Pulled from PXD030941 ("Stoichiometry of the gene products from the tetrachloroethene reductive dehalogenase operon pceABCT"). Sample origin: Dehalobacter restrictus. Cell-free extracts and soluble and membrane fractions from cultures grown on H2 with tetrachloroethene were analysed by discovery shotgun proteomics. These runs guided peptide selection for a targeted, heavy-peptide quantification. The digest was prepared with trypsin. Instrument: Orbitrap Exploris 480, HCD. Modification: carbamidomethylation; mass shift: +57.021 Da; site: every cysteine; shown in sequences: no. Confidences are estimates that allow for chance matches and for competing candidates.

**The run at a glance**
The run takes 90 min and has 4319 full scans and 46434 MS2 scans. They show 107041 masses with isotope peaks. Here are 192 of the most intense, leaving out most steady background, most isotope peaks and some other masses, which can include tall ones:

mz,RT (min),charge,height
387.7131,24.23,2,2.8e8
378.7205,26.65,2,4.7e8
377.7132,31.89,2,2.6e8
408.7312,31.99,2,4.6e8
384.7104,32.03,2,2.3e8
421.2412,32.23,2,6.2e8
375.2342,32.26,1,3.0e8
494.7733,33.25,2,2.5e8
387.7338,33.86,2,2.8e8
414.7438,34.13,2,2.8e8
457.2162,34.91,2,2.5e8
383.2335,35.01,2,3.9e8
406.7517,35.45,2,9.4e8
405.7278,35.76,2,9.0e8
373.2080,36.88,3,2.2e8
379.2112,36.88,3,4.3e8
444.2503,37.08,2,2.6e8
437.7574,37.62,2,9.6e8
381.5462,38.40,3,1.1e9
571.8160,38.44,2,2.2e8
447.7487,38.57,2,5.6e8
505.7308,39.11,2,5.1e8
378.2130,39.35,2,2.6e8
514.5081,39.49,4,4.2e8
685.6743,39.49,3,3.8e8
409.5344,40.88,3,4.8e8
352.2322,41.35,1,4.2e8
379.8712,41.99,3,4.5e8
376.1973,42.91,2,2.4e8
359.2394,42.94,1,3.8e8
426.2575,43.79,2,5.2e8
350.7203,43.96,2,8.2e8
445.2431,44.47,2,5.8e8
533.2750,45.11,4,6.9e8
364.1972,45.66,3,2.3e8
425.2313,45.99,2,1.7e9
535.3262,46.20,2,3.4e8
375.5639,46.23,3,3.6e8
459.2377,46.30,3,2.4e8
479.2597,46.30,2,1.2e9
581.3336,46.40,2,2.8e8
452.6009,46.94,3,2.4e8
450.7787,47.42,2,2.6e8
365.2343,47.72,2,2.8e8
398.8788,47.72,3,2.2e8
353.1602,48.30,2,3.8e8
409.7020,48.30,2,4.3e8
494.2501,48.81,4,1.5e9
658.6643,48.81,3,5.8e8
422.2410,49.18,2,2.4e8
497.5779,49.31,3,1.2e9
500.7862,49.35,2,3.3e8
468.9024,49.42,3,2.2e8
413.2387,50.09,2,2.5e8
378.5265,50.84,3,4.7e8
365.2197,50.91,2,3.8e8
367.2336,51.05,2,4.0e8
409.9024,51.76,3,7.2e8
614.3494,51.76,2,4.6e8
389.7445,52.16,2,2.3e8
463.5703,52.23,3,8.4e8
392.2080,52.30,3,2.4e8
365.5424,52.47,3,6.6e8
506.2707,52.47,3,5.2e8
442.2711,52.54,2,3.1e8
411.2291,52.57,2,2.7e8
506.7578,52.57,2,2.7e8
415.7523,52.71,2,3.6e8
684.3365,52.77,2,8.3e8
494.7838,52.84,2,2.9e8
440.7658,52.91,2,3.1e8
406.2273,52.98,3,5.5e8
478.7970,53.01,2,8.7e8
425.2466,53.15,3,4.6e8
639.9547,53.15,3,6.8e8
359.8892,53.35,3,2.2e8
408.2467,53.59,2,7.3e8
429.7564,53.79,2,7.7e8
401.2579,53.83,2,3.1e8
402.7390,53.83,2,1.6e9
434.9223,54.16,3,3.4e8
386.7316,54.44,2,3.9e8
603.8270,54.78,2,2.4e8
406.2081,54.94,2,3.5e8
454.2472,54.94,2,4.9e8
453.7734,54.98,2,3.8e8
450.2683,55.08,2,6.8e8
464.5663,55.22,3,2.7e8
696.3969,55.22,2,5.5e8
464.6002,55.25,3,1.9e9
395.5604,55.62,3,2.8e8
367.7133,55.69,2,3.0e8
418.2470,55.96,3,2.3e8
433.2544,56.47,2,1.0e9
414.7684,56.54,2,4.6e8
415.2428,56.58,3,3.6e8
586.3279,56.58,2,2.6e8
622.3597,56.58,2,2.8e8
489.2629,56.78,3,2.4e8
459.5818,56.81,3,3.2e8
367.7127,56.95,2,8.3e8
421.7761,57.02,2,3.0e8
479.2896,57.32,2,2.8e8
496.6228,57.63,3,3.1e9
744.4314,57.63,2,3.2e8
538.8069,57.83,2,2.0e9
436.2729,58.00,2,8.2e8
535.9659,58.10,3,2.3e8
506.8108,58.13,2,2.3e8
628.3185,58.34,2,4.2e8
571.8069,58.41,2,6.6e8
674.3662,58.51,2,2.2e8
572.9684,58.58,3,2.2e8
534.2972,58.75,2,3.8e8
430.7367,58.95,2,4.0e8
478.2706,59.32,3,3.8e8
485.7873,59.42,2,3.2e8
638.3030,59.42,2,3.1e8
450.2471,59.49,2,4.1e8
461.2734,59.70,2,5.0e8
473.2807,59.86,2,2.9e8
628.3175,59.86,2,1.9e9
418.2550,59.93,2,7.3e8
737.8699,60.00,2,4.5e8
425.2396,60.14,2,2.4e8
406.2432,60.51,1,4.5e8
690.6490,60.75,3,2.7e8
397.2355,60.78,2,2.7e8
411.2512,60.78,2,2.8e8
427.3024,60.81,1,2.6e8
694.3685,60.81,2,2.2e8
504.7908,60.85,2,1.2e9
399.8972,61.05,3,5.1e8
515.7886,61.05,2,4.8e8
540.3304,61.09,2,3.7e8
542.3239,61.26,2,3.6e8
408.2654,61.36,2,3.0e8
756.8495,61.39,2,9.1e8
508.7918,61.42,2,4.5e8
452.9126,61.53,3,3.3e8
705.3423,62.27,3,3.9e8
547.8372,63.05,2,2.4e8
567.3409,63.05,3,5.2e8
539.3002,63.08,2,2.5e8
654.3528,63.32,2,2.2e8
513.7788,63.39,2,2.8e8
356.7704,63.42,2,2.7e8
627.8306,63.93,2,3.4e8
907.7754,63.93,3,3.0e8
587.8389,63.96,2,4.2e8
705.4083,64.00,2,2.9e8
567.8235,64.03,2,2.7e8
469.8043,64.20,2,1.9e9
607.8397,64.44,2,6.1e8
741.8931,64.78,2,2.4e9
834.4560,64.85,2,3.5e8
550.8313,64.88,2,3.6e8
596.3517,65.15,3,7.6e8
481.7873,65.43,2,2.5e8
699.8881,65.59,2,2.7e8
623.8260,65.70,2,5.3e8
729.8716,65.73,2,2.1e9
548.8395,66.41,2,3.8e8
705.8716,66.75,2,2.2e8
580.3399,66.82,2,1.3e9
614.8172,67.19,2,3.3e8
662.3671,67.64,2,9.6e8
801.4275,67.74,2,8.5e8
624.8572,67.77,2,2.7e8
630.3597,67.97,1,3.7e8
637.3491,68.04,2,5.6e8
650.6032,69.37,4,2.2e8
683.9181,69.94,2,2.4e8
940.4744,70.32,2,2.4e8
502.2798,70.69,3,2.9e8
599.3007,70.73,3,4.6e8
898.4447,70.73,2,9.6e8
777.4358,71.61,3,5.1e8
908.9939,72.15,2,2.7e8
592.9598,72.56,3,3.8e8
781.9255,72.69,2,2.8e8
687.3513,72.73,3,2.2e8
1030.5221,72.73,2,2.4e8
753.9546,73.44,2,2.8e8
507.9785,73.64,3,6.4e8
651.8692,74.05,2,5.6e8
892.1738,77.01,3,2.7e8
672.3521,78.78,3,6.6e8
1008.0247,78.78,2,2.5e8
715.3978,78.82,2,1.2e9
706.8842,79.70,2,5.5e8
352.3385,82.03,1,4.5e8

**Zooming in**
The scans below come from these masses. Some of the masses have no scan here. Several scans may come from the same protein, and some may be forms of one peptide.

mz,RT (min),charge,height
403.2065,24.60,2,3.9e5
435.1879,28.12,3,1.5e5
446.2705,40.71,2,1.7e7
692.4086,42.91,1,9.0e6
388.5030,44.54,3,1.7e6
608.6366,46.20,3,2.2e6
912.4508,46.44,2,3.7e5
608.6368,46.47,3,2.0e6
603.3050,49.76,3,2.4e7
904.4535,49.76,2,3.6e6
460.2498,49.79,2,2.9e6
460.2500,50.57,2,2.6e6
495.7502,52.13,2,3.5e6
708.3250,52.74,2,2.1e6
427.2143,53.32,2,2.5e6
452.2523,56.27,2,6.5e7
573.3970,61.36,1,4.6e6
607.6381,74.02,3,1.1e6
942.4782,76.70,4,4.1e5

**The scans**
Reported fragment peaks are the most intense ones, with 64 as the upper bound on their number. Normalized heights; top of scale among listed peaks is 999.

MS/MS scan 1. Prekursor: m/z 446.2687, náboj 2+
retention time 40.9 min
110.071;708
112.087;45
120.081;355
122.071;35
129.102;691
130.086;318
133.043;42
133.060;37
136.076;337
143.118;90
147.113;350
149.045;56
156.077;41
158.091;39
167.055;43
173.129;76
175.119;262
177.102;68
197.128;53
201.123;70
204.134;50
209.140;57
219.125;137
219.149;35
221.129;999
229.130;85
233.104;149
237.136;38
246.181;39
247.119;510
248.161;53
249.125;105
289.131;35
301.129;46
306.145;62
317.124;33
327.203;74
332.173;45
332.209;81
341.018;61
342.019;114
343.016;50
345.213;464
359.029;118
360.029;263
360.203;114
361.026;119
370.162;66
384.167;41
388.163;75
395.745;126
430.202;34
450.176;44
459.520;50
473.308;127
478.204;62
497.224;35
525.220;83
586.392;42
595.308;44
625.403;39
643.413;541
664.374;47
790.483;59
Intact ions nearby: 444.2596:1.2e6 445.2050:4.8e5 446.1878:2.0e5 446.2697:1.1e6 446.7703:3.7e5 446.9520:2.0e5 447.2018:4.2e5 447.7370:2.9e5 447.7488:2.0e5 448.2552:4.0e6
Annotated peaks: 120.081 (immonium F) | 129.102 (y1-H2O) | 130.086 (y1-NH3) | 147.113 (y1) | 221.129 (a2) | 248.161 (y2) | 249.125 (b2) | 306.145 (b3) | 327.203 (y3-H2O) | 345.213 (y3) | 395.745 (y7++) | 473.308 (y4) | 586.392 (y5) | 625.403 (y6-H2O) | 643.413 (y6) | 790.483 (y7)
Match: TFGIKPTK (near certain)
From: DUF448 domain-containing protein (GQ588_05900, A0A857DIQ4)

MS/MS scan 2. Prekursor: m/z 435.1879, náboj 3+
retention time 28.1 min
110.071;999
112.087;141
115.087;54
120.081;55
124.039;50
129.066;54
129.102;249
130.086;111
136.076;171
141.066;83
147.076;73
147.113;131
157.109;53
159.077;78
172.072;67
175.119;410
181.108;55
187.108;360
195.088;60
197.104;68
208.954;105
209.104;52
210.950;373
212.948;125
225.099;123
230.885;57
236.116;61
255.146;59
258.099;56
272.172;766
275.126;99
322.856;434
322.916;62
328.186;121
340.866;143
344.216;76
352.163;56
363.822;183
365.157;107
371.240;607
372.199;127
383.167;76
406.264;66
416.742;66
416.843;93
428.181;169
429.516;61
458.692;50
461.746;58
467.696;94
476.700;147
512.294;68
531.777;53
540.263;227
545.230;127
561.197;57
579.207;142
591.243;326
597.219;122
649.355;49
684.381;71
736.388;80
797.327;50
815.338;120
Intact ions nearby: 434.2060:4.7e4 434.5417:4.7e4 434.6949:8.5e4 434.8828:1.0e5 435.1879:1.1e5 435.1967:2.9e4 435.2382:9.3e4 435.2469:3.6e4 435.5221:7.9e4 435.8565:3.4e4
Annotated peaks: no ion series assigned
Match: not identified

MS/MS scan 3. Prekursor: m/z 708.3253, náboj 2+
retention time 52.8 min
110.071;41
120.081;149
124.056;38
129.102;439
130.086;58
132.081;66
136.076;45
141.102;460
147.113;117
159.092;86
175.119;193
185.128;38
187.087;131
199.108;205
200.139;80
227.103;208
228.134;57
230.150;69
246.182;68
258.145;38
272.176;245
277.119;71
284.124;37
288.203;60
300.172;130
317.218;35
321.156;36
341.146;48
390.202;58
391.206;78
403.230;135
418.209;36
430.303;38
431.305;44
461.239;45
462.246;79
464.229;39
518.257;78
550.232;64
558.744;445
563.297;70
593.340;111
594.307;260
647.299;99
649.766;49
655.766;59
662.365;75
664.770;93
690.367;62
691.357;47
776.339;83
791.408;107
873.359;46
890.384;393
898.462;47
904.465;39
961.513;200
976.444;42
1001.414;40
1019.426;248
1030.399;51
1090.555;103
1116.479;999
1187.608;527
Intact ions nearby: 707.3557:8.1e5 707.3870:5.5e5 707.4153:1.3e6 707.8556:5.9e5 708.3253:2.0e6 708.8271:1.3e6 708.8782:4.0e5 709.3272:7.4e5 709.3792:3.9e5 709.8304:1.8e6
Annotated peaks: 159.092 (immonium W) | 175.119 (y1) | 272.176 (a2) | 300.172 (b2) | 341.146 (internal PEN) | 403.230 (y3) | 518.257 (y4) | 550.232 (y9-NH3++) | 558.744 (y9++) | 647.299 (y5) | 776.339 (y6) | 873.359 (y7-NH3) | 890.384 (y7) | 1001.414 (y8-H2O) | 1019.426 (y8) | 1116.479 (y9)
Match: LWPENEEDVER (near certain)
From: Fructose-1,6-bisphosphatase (glpX, A0A857DK55)
Another precursor seems to contribute: TKPEGLEVVMTGR (2+, m/z 708.88): 230.150 (b2) | 464.229 (y4) | 563.297 (y5) | 662.365 (y6) | 791.408 (y7) | 961.513 (y9) | 1090.555 (y10) | 1187.608 (y11)

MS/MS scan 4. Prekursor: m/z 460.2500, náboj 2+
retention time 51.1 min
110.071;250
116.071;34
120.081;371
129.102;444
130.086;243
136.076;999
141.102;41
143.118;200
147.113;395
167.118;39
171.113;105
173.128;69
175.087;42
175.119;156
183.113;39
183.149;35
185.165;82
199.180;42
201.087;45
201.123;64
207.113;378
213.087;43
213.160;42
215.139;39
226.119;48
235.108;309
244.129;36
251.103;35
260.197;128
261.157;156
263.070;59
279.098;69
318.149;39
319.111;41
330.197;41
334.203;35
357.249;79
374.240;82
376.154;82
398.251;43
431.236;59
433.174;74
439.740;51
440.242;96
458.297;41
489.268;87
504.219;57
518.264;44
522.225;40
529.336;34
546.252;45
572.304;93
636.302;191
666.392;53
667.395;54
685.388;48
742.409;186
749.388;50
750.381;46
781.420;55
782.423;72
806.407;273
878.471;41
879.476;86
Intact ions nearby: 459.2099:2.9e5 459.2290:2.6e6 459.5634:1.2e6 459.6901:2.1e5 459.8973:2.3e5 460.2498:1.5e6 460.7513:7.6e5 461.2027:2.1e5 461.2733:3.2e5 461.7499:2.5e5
Annotated peaks: 129.102 (y1-H2O) | 130.086 (y1-NH3) | 143.118 (a2) | 147.113 (y1) | 171.113 (b2) | 244.129 (y2-NH3) | 261.157 (y2) | 318.149 (internal GIM[Oxidation]) | 374.240 (y3) | 376.154 (internal IM[Oxidation]D) | 431.236 (b4) | 433.174 (internal GIM[Oxidation]D) | 489.268 (y4) | 572.304 (y5-CH4SO) | 636.302 (y5) | 685.388 (y6-CH4SO) | 742.409 (y7-CH4SO) | 749.388 (y6) | 806.407 (y7)
Match: LGIM[Oxidation]DINK (near certain)
From: Fructose-1,6-bisphosphatase (glpX, A0A857DK55)

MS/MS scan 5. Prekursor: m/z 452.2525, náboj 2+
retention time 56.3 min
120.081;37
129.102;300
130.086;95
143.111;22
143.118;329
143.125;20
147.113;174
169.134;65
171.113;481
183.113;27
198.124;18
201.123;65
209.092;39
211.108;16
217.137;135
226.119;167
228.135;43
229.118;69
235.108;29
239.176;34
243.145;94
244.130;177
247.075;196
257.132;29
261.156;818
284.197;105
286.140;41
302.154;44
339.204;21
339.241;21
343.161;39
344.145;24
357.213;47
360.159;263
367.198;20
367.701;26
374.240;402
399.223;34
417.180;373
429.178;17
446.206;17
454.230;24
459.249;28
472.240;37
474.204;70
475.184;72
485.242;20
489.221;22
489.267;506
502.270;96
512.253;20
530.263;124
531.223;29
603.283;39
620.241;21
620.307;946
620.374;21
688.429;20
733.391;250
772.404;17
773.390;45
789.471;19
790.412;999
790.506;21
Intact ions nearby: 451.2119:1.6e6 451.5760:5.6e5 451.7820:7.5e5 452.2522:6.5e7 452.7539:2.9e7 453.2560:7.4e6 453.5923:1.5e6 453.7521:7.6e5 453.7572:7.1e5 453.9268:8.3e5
Relative to scan 4, the neutral mass is about 16.00 Da lighter. The peaks in common include that scan's b2, y1, y2, y3 and y4. Moved by the same mass: scan 4's y5 to 620.307, y6 to 733.391, y7 to 790.412.
Annotated peaks: 129.102 (y1-H2O) | 130.086 (y1-NH3) | 143.118 (a2) | 147.113 (y1) | 171.113 (b2) | 201.123 (internal DI-CO) | 228.135 (internal IN) | 229.118 (internal DI) | 243.145 (y2-H2O) | 244.130 (y2-NH3) | 247.075 (internal MD) | 261.156 (y2) | 284.197 (b3) | 302.154 (internal GIM) | 343.161 (internal DIN) | 357.213 (y3-NH3) | 360.159 (internal IMD) | 367.198 (y6++) | 374.240 (y3) | 417.180 (internal GIMD) | 472.240 (y4-NH3) | 474.204 (internal MDIN) | 489.267 (y4) | 502.270 (a5) | 512.253 (b5-H2O) | 530.263 (b5) | 603.283 (y5-NH3) | 620.307 (y5) | 733.391 (y6) | 772.404 (y7-H2O) | 773.390 (y7-NH3) | 790.412 (y7)
Match: LGIMDINK (near certain)
From: Fructose-1,6-bisphosphatase (glpX, A0A857DK55)

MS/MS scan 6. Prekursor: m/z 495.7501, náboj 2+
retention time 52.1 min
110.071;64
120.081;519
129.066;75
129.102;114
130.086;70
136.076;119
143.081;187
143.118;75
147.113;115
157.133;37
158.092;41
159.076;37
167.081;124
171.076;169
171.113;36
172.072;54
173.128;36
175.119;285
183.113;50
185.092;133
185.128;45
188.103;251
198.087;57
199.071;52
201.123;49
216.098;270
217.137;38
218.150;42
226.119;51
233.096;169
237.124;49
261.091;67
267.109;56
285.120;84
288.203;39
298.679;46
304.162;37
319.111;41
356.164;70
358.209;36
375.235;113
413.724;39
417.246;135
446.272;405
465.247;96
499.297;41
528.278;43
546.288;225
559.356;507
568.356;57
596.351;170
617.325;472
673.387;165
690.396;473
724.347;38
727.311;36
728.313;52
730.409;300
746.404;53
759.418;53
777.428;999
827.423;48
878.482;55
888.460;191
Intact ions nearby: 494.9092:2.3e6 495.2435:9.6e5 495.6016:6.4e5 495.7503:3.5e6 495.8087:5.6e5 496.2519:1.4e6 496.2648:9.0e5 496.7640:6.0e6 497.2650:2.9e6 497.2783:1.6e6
Annotated peaks: 158.092 (y1-NH3) | 175.119 (y1) | 233.096 (a2) | 261.091 (b2) | 304.162 (y2) | 356.164 (b3-H2O) | 417.246 (y3) | 528.278 (y4-H2O) | 546.288 (y4) | 617.325 (y5) | 730.409 (y6)
Match: EMLAEIER (near certain)
From: DUF448 domain-containing protein (GQ588_05900, A0A857DIQ4)

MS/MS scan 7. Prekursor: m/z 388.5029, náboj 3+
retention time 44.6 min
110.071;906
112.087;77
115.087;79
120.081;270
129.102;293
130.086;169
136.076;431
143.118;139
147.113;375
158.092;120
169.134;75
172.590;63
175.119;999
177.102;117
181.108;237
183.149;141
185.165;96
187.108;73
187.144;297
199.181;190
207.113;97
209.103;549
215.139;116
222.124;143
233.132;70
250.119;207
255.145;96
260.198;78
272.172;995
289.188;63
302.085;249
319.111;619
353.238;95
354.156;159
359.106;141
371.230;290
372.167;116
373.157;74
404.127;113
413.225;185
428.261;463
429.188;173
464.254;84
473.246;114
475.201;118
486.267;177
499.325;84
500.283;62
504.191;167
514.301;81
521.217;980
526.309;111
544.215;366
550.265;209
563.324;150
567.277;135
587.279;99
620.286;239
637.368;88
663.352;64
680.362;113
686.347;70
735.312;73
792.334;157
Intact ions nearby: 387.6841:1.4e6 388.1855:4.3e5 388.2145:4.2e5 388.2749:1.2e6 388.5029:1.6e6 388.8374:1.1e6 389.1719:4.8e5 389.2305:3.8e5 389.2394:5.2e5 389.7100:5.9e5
Annotated peaks: no ion series assigned
Match: no peptide assigned

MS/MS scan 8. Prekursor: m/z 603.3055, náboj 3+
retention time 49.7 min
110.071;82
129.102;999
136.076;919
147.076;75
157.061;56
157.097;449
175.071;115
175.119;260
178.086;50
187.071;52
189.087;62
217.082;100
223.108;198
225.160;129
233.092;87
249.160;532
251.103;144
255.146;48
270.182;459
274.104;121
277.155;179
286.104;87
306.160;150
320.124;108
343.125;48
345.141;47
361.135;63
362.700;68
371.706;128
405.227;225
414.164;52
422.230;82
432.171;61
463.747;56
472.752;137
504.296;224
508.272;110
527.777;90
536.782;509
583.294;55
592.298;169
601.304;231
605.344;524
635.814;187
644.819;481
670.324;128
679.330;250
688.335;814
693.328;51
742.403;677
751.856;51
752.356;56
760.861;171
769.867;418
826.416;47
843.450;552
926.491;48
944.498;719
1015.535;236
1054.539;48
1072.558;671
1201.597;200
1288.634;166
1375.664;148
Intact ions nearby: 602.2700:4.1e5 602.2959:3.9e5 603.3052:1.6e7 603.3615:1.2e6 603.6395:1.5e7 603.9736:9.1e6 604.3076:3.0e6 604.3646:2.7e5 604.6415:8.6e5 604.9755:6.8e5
Annotated peaks: 110.071 (immonium H) | 129.102 (a2) | 136.076 (immonium Y) | 147.076 (internal SS-CO) | 157.061 (internal SS-H2O) | 157.097 (b2) | 175.071 (internal SS) | 175.119 (y1) | 187.071 (internal EG) | 189.087 (internal SE-CO) | 217.082 (internal SE) | 223.108 (internal YS-CO) | 233.092 (internal YS-H2O) | 249.160 (internal IY-CO) | 251.103 (internal YS) | 270.182 (b3) | 274.104 (internal SEG) | 277.155 (internal IY) | 306.160 (y2) | 345.141 (internal SEGA) | 361.135 (internal SSEG) | 362.700 (y6-H2O++) | 371.706 (y6++) | 405.227 (y3) | 422.230 (y7++) | 463.747 (y8-H2O++) | 472.752 (y8++) | 504.296 (y4) | 508.272 (y9++) | 527.777 (y10-H2O++) | 536.782 (y10++) | 592.298 (y11-H2O++) | 601.304 (y11++) | 605.344 (y5) | 635.814 (y12-H2O++) | 644.819 (y12++) | 679.330 (y13-H2O++) | 688.335 (y13++) | 742.403 (y6) | 760.861 (y14-H2O++) | 769.867 (y14++) | 826.416 (y15++) | 843.450 (y7) | 926.491 (y8-H2O) | 944.498 (y8) | 1015.535 (y9) | 1054.539 (y10-H2O) | 1072.558 (y10) | 1201.597 (y11) | 1288.634 (y12) | 1375.664 (y13)
Match: GVIYSSEGATTHTVVMR (near certain)
From: Fructose-1,6-bisphosphatase (glpX, A0A857DK55)

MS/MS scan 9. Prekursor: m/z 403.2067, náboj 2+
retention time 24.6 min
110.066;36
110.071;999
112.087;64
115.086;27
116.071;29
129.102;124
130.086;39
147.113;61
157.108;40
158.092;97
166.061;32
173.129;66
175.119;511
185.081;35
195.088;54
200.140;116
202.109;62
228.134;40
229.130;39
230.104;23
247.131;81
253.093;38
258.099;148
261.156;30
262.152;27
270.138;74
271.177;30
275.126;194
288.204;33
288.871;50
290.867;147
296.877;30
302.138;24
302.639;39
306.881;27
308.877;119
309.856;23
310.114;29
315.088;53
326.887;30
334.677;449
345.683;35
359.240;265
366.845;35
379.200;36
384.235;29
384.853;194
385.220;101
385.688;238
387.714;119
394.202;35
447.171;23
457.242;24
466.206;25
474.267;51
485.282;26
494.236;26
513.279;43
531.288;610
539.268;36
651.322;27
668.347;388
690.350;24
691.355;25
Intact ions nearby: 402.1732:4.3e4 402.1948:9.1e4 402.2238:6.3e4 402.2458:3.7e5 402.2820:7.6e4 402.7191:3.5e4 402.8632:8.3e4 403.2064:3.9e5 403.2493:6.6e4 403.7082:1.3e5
Annotated peaks: 110.071 (immonium H) | 112.087 (immonium R-NH3) | 157.108 (y1-H2O) | 158.092 (y1-NH3) | 175.119 (y1) | 195.088 (internal HG) | 229.130 (y2-NH3) | 247.131 (a2) | 275.126 (b2) | 310.114 (internal HGD) | 334.677 (y6++) | 359.240 (y3) | 394.202 (precursor-H2O++) | 447.171 (b4) | 457.242 (y4-NH3) | 474.267 (y4) | 513.279 (y5-H2O) | 531.288 (y5) | 651.322 (y6-NH3) | 668.347 (y6)
Match: HHGDIAR (near certain)
From: ATP-dependent sacrificial sulfur transferase LarE (larE, A0A857DM04)

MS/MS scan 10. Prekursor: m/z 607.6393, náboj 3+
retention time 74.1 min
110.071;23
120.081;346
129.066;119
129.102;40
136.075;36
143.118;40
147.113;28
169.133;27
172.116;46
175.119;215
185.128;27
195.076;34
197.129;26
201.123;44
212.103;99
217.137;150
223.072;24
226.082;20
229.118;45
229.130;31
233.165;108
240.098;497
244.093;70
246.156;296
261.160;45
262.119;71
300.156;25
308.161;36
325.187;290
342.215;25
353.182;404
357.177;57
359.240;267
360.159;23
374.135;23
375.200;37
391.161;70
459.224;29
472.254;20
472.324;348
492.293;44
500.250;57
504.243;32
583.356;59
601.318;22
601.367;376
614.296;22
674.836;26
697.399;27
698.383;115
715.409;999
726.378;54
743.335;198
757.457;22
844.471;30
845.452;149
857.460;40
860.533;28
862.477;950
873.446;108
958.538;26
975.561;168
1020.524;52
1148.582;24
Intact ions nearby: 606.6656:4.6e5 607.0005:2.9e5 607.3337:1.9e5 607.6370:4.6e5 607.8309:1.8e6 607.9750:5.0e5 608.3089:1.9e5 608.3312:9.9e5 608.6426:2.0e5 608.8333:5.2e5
Annotated peaks: 110.071 (immonium H) | 120.081 (immonium F) | 136.075 (immonium Y) | 175.119 (y1) | 217.137 (a2) | 360.159 (b3) | 492.293 (y4) | 674.836 (y11++) | 857.460 (y7) | 1020.524 (y8) | 1148.582 (y9)
Match: MIDLAEQYLHDLGFR (very likely)
From: ATP-dependent sacrificial sulfur transferase LarE (larE, A0A857DM04)

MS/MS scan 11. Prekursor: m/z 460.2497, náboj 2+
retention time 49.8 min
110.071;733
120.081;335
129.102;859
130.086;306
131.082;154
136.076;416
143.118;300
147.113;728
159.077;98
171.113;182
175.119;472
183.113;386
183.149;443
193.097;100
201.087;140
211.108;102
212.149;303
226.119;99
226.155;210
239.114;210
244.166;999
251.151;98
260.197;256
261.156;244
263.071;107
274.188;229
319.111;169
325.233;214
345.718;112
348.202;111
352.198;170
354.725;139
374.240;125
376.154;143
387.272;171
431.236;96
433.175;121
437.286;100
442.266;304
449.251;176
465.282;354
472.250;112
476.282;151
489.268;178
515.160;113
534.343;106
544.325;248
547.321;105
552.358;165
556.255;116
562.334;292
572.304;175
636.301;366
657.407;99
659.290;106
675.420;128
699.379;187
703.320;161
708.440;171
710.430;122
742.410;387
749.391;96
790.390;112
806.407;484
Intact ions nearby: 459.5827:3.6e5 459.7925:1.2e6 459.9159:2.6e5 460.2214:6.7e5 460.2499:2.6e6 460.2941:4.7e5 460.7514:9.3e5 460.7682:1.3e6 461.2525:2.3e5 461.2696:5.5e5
The same precursor as scan 4. The peaks in common include that scan's b4, y1, y2, y3, y4, y5, y6 and y7.
Annotated peaks: 129.102 (y1-H2O) | 130.086 (y1-NH3) | 143.118 (a2) | 147.113 (y1) | 171.113 (b2) | 261.156 (y2) | 374.240 (y3) | 376.154 (internal IM[Oxidation]D) | 431.236 (b4) | 433.175 (internal GIM[Oxidation]D) | 489.268 (y4) | 572.304 (y5-CH4SO) | 636.301 (y5) | 742.410 (y7-CH4SO) | 749.391 (y6) | 806.407 (y7)
Match: LGIM[Oxidation]DINK (near certain)
From: Fructose-1,6-bisphosphatase (glpX, A0A857DK55)

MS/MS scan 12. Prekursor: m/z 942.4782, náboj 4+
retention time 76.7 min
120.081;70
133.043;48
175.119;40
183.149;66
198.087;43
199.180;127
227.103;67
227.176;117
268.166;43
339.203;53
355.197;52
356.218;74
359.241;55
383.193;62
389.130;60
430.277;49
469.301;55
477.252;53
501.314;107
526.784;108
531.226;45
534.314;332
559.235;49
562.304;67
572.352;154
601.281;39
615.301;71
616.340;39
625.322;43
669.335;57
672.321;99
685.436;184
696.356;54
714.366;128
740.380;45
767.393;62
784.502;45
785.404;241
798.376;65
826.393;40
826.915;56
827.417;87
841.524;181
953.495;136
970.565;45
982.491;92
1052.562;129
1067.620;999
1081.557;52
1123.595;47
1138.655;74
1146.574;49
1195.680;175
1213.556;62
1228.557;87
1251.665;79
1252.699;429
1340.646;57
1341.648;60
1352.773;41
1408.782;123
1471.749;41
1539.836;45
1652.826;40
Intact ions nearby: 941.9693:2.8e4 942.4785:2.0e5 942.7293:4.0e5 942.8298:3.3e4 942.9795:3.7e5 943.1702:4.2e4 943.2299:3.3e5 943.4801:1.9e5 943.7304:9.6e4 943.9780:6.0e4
Annotated peaks: 133.043 (immonium C(cam)) | 175.119 (y1) | 199.180 (a2) | 227.103 (internal PE) | 227.176 (b2) | 268.166 (internal VAP) | 339.203 (internal VAPA) | 359.241 (y3) | 383.193 (internal DVAP) | 389.130 (internal TDGD) | 430.277 (y4) | 501.314 (y5) | 534.314 (y11++) | 572.352 (y6) | 615.301 (b6) | 685.436 (y7) | 696.356 (b7-H2O) | 714.366 (b7) | 767.393 (b8-H2O) | 784.502 (y8) | 785.404 (b8) | 841.524 (y9) | 953.495 (b10) | 970.565 (y10) | 1052.562 (b11) | 1067.620 (y11) | 1123.595 (b12) | 1138.655 (y12) | 1195.680 (y13) | 1252.699 (y14) | 1340.646 (b14) | 1341.648 (b14 isotope) | 1408.782 (y16) | 1539.836 (y17)
Match: LITDGDVAPAVACGLEGSGVDVMMGVGGAPEGVLAAAALR (near certain)
From: Fructose-1,6-bisphosphatase (glpX, A0A857DK55)

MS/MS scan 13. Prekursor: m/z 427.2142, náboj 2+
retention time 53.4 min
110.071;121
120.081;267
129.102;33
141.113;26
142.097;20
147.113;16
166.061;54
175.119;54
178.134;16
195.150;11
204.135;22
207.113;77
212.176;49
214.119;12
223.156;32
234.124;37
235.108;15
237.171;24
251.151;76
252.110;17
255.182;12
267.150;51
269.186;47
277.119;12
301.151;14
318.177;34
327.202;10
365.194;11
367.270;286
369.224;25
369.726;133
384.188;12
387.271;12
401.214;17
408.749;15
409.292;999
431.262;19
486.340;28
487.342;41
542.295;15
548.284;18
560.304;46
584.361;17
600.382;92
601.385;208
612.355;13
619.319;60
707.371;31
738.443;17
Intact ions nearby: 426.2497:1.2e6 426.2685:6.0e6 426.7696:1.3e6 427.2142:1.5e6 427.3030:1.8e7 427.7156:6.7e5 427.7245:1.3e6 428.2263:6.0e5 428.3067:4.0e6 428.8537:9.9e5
Annotated peaks: 120.081 (immonium F) | 175.119 (y1) | 207.113 (a2) | 235.108 (b2) | 384.188 (y3-NH3) | 401.214 (y3) | 548.284 (y4) | 619.319 (y5)
Match: SFAFPER (toss-up)
From: ATP-dependent sacrificial sulfur transferase LarE (larE, A0A857DM04), if the peptide is right

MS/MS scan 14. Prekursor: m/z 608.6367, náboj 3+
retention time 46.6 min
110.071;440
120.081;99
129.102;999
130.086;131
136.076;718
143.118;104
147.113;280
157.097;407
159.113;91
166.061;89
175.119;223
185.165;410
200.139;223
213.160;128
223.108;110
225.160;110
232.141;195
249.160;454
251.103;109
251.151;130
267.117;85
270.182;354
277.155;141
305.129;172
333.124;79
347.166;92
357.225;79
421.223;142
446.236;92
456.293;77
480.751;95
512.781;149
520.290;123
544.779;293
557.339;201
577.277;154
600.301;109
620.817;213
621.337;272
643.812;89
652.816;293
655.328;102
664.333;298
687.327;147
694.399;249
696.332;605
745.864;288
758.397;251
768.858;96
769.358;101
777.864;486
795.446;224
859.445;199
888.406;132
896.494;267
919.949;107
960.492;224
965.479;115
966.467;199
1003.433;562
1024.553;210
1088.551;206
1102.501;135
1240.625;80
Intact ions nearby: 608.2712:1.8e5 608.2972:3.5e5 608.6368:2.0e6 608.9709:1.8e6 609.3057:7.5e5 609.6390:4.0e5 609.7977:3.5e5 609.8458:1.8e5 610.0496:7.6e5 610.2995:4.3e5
Compared with scan 8, the neutral mass is about 15.99 Da heavier. The peaks in common include that scan's b2, b3 and y1. Moved by the same mass: scan 8's y3 to 421.223, y4 to 520.290, y5 to 621.337, y6 to 758.397, y7 to 859.445.
Annotated peaks: 110.071 (immonium H) | 129.102 (a2) | 136.076 (immonium Y) | 157.097 (b2) | 175.119 (y1) | 185.165 (internal VI-CO) | 213.160 (internal VI) | 223.108 (internal YS-CO) | 249.160 (internal IY-CO) | 251.103 (internal YS) | 270.182 (b3) | 277.155 (internal IY) | 305.129 (y2-NH3) | 357.225 (y3-CH4SO) | 421.223 (y3) | 456.293 (y4-CH4SO) | 480.751 (y8++) | 512.781 (y10-CH4SO++) | 520.290 (y4) | 544.779 (y10++) | 557.339 (y5-CH4SO) | 600.301 (y11-H2O++) | 621.337 (y5) | 664.333 (y13-CH4SO++) | 687.327 (y13-H2O++) | 694.399 (y6-CH4SO) | 696.332 (y13++) | 745.864 (y14-CH4SO++) | 758.397 (y6) | 768.858 (y14-H2O++) | 769.358 (y14-H2O++ isotope) | 777.864 (y14++) | 795.446 (y7-CH4SO) | 859.445 (y7) | 896.494 (y8-CH4SO) | 960.492 (y8) | 1024.553 (y10-CH4SO) | 1088.551 (y10) | 1240.625 (y12-CH4SO)
Match: GVIYSSEGATTHTVVM[Oxidation]R (near certain)
From: Fructose-1,6-bisphosphatase (glpX, A0A857DK55)

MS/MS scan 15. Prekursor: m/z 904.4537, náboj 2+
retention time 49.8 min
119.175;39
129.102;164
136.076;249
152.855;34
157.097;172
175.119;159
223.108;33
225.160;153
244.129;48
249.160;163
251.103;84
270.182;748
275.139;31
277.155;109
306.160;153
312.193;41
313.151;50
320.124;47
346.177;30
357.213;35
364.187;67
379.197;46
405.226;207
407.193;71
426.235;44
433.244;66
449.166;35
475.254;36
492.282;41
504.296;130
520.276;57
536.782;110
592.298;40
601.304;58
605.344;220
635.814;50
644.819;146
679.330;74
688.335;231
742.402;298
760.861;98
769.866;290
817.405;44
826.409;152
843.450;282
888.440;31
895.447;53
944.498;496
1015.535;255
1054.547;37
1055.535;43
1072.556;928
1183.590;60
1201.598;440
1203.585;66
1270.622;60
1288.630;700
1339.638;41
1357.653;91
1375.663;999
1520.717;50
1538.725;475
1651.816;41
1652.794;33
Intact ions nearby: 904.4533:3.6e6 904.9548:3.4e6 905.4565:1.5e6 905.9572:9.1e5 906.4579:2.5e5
The same neutral mass as scan 8, in a different charge state and at about the same time. Recurring here: scan 8's y11, y11++, y12, y12++, y13, y13++, y14++ and y15++.
Annotated peaks: 129.102 (a2) | 136.076 (immonium Y) | 157.097 (b2) | 175.119 (y1) | 223.108 (internal YS-CO) | 249.160 (internal IY-CO) | 251.103 (internal YS) | 270.182 (b3) | 277.155 (internal IY) | 306.160 (y2) | 346.177 (internal IYS-H2O) | 364.187 (internal IYS) | 405.226 (y3) | 433.244 (b4) | 492.282 (a5) | 504.296 (y4) | 520.276 (b5) | 536.782 (y10++) | 592.298 (y11-H2O++) | 601.304 (y11++) | 605.344 (y5) | 635.814 (y12-H2O++) | 644.819 (y12++) | 679.330 (y13-H2O++) | 688.335 (y13++) | 742.402 (y6) | 760.861 (y14-H2O++) | 769.866 (y14++) | 817.405 (b16++) | 826.409 (y15++) | 843.450 (y7) | 895.447 (precursor-H2O++) | 944.498 (y8) | 1015.535 (y9) | 1054.547 (y10-H2O) | 1055.535 (y10-NH3) | 1072.556 (y10) | 1183.590 (y11-H2O) | 1201.598 (y11) | 1270.622 (y12-H2O) | 1288.630 (y12) | 1357.653 (y13-H2O) | 1375.663 (y13) | 1520.717 (y14-H2O) | 1538.725 (y14) | 1651.816 (y15)
Match: GVIYSSEGATTHTVVMR (near certain)
From: Fructose-1,6-bisphosphatase (glpX, A0A857DK55)

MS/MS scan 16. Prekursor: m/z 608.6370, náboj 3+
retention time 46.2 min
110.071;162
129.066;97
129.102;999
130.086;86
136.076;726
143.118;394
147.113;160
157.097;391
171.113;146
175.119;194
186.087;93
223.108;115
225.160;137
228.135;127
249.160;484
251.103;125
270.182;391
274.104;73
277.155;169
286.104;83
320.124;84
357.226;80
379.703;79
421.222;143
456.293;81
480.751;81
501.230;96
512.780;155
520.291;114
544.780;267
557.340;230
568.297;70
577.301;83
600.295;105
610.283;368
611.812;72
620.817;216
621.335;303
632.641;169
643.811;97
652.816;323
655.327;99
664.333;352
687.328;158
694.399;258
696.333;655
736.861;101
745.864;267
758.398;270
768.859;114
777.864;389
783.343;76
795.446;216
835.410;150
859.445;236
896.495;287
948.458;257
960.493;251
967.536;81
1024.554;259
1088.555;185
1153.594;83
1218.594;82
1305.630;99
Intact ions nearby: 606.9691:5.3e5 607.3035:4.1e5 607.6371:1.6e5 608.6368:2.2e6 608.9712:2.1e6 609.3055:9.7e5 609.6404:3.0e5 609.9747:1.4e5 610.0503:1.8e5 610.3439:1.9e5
Same precursor as scan 14 and at about the same time. The peaks in common include that scan's y6, y7, y8, y8++, y10, y10++, y13++ and y14++.
Annotated peaks: 110.071 (immonium H) | 129.066 (internal GA) | 129.102 (a2) | 136.076 (immonium Y) | 157.097 (b2) | 175.119 (y1) | 223.108 (internal YS-CO) | 249.160 (internal IY-CO) | 251.103 (internal YS) | 270.182 (b3) | 274.104 (internal SEG) | 277.155 (internal IY) | 357.226 (y3-CH4SO) | 379.703 (y6++) | 421.222 (y3) | 456.293 (y4-CH4SO) | 480.751 (y8++) | 512.780 (y10-CH4SO++) | 520.291 (y4) | 544.780 (y10++) | 557.340 (y5-CH4SO) | 600.295 (y11-H2O++) | 621.335 (y5) | 643.811 (b13-H2O++) | 664.333 (y13-CH4SO++) | 687.328 (y13-H2O++) | 694.399 (y6-CH4SO) | 696.333 (y13++) | 745.864 (y14-CH4SO++) | 758.398 (y6) | 768.859 (y14-H2O++) | 777.864 (y14++) | 795.446 (y7-CH4SO) | 859.445 (y7) | 896.495 (y8-CH4SO) | 960.493 (y8) | 967.536 (y9-CH4SO) | 1024.554 (y10-CH4SO) | 1088.555 (y10) | 1153.594 (y11-CH4SO)
Match: GVIYSSEGATTHTVVM[Oxidation]R (near certain)
From: Fructose-1,6-bisphosphatase (glpX, A0A857DK55)

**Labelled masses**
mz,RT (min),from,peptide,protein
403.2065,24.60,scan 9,HHGDIAR,larE
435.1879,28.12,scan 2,no label,-
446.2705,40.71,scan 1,TFGIKPTK,DUF448 domain-containing protein (A0A857DIQ4)
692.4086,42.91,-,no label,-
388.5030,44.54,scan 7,no label,-
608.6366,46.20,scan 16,GVIYSSEGATTHTVVM[Oxidation]R,glpX
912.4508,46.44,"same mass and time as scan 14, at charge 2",GVIYSSEGATTHTVVM[Oxidation]R,glpX
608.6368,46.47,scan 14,GVIYSSEGATTHTVVM[Oxidation]R,glpX
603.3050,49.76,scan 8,GVIYSSEGATTHTVVMR,glpX
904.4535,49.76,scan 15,GVIYSSEGATTHTVVMR,glpX
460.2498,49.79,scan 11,LGIM[Oxidation]DINK,glpX
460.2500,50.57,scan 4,LGIM[Oxidation]DINK,glpX
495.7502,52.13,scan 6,EMLAEIER,DUF448 domain-containing protein (A0A857DIQ4)
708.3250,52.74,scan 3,LWPENEEDVER,glpX
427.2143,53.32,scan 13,SFAFPER (uncertain),"larE, if the peptide is right"
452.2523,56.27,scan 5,LGIMDINK,glpX
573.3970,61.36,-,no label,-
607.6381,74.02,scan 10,MIDLAEQYLHDLGFR,larE
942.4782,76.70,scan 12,LITDGDVAPAVACGLEGSGVDVMMGVGGAPEGVLAAAALR,glpX

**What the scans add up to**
- Scans 1 and 6: 2 peptides of DUF448 domain-containing protein (GQ588_05900, A0A857DIQ4). These scans cover residues 68-83 of its 88 residues.
- Scans 3, 4, 5, 8, 11, 12, 14, 15 and 16: 4 peptides of Fructose-1,6-bisphosphatase (glpX, A0A857DK55). These scans cover residues 183-222, 232-242, 246-253 and 281-297 of its 324 residues.
- Scans 9 and 10: 2 peptides of ATP-dependent sacrificial sulfur transferase LarE (larE, A0A857DM04). These scans cover residues 193-207 and 213-219 of its 271 residues. Scan 13 may belong here too.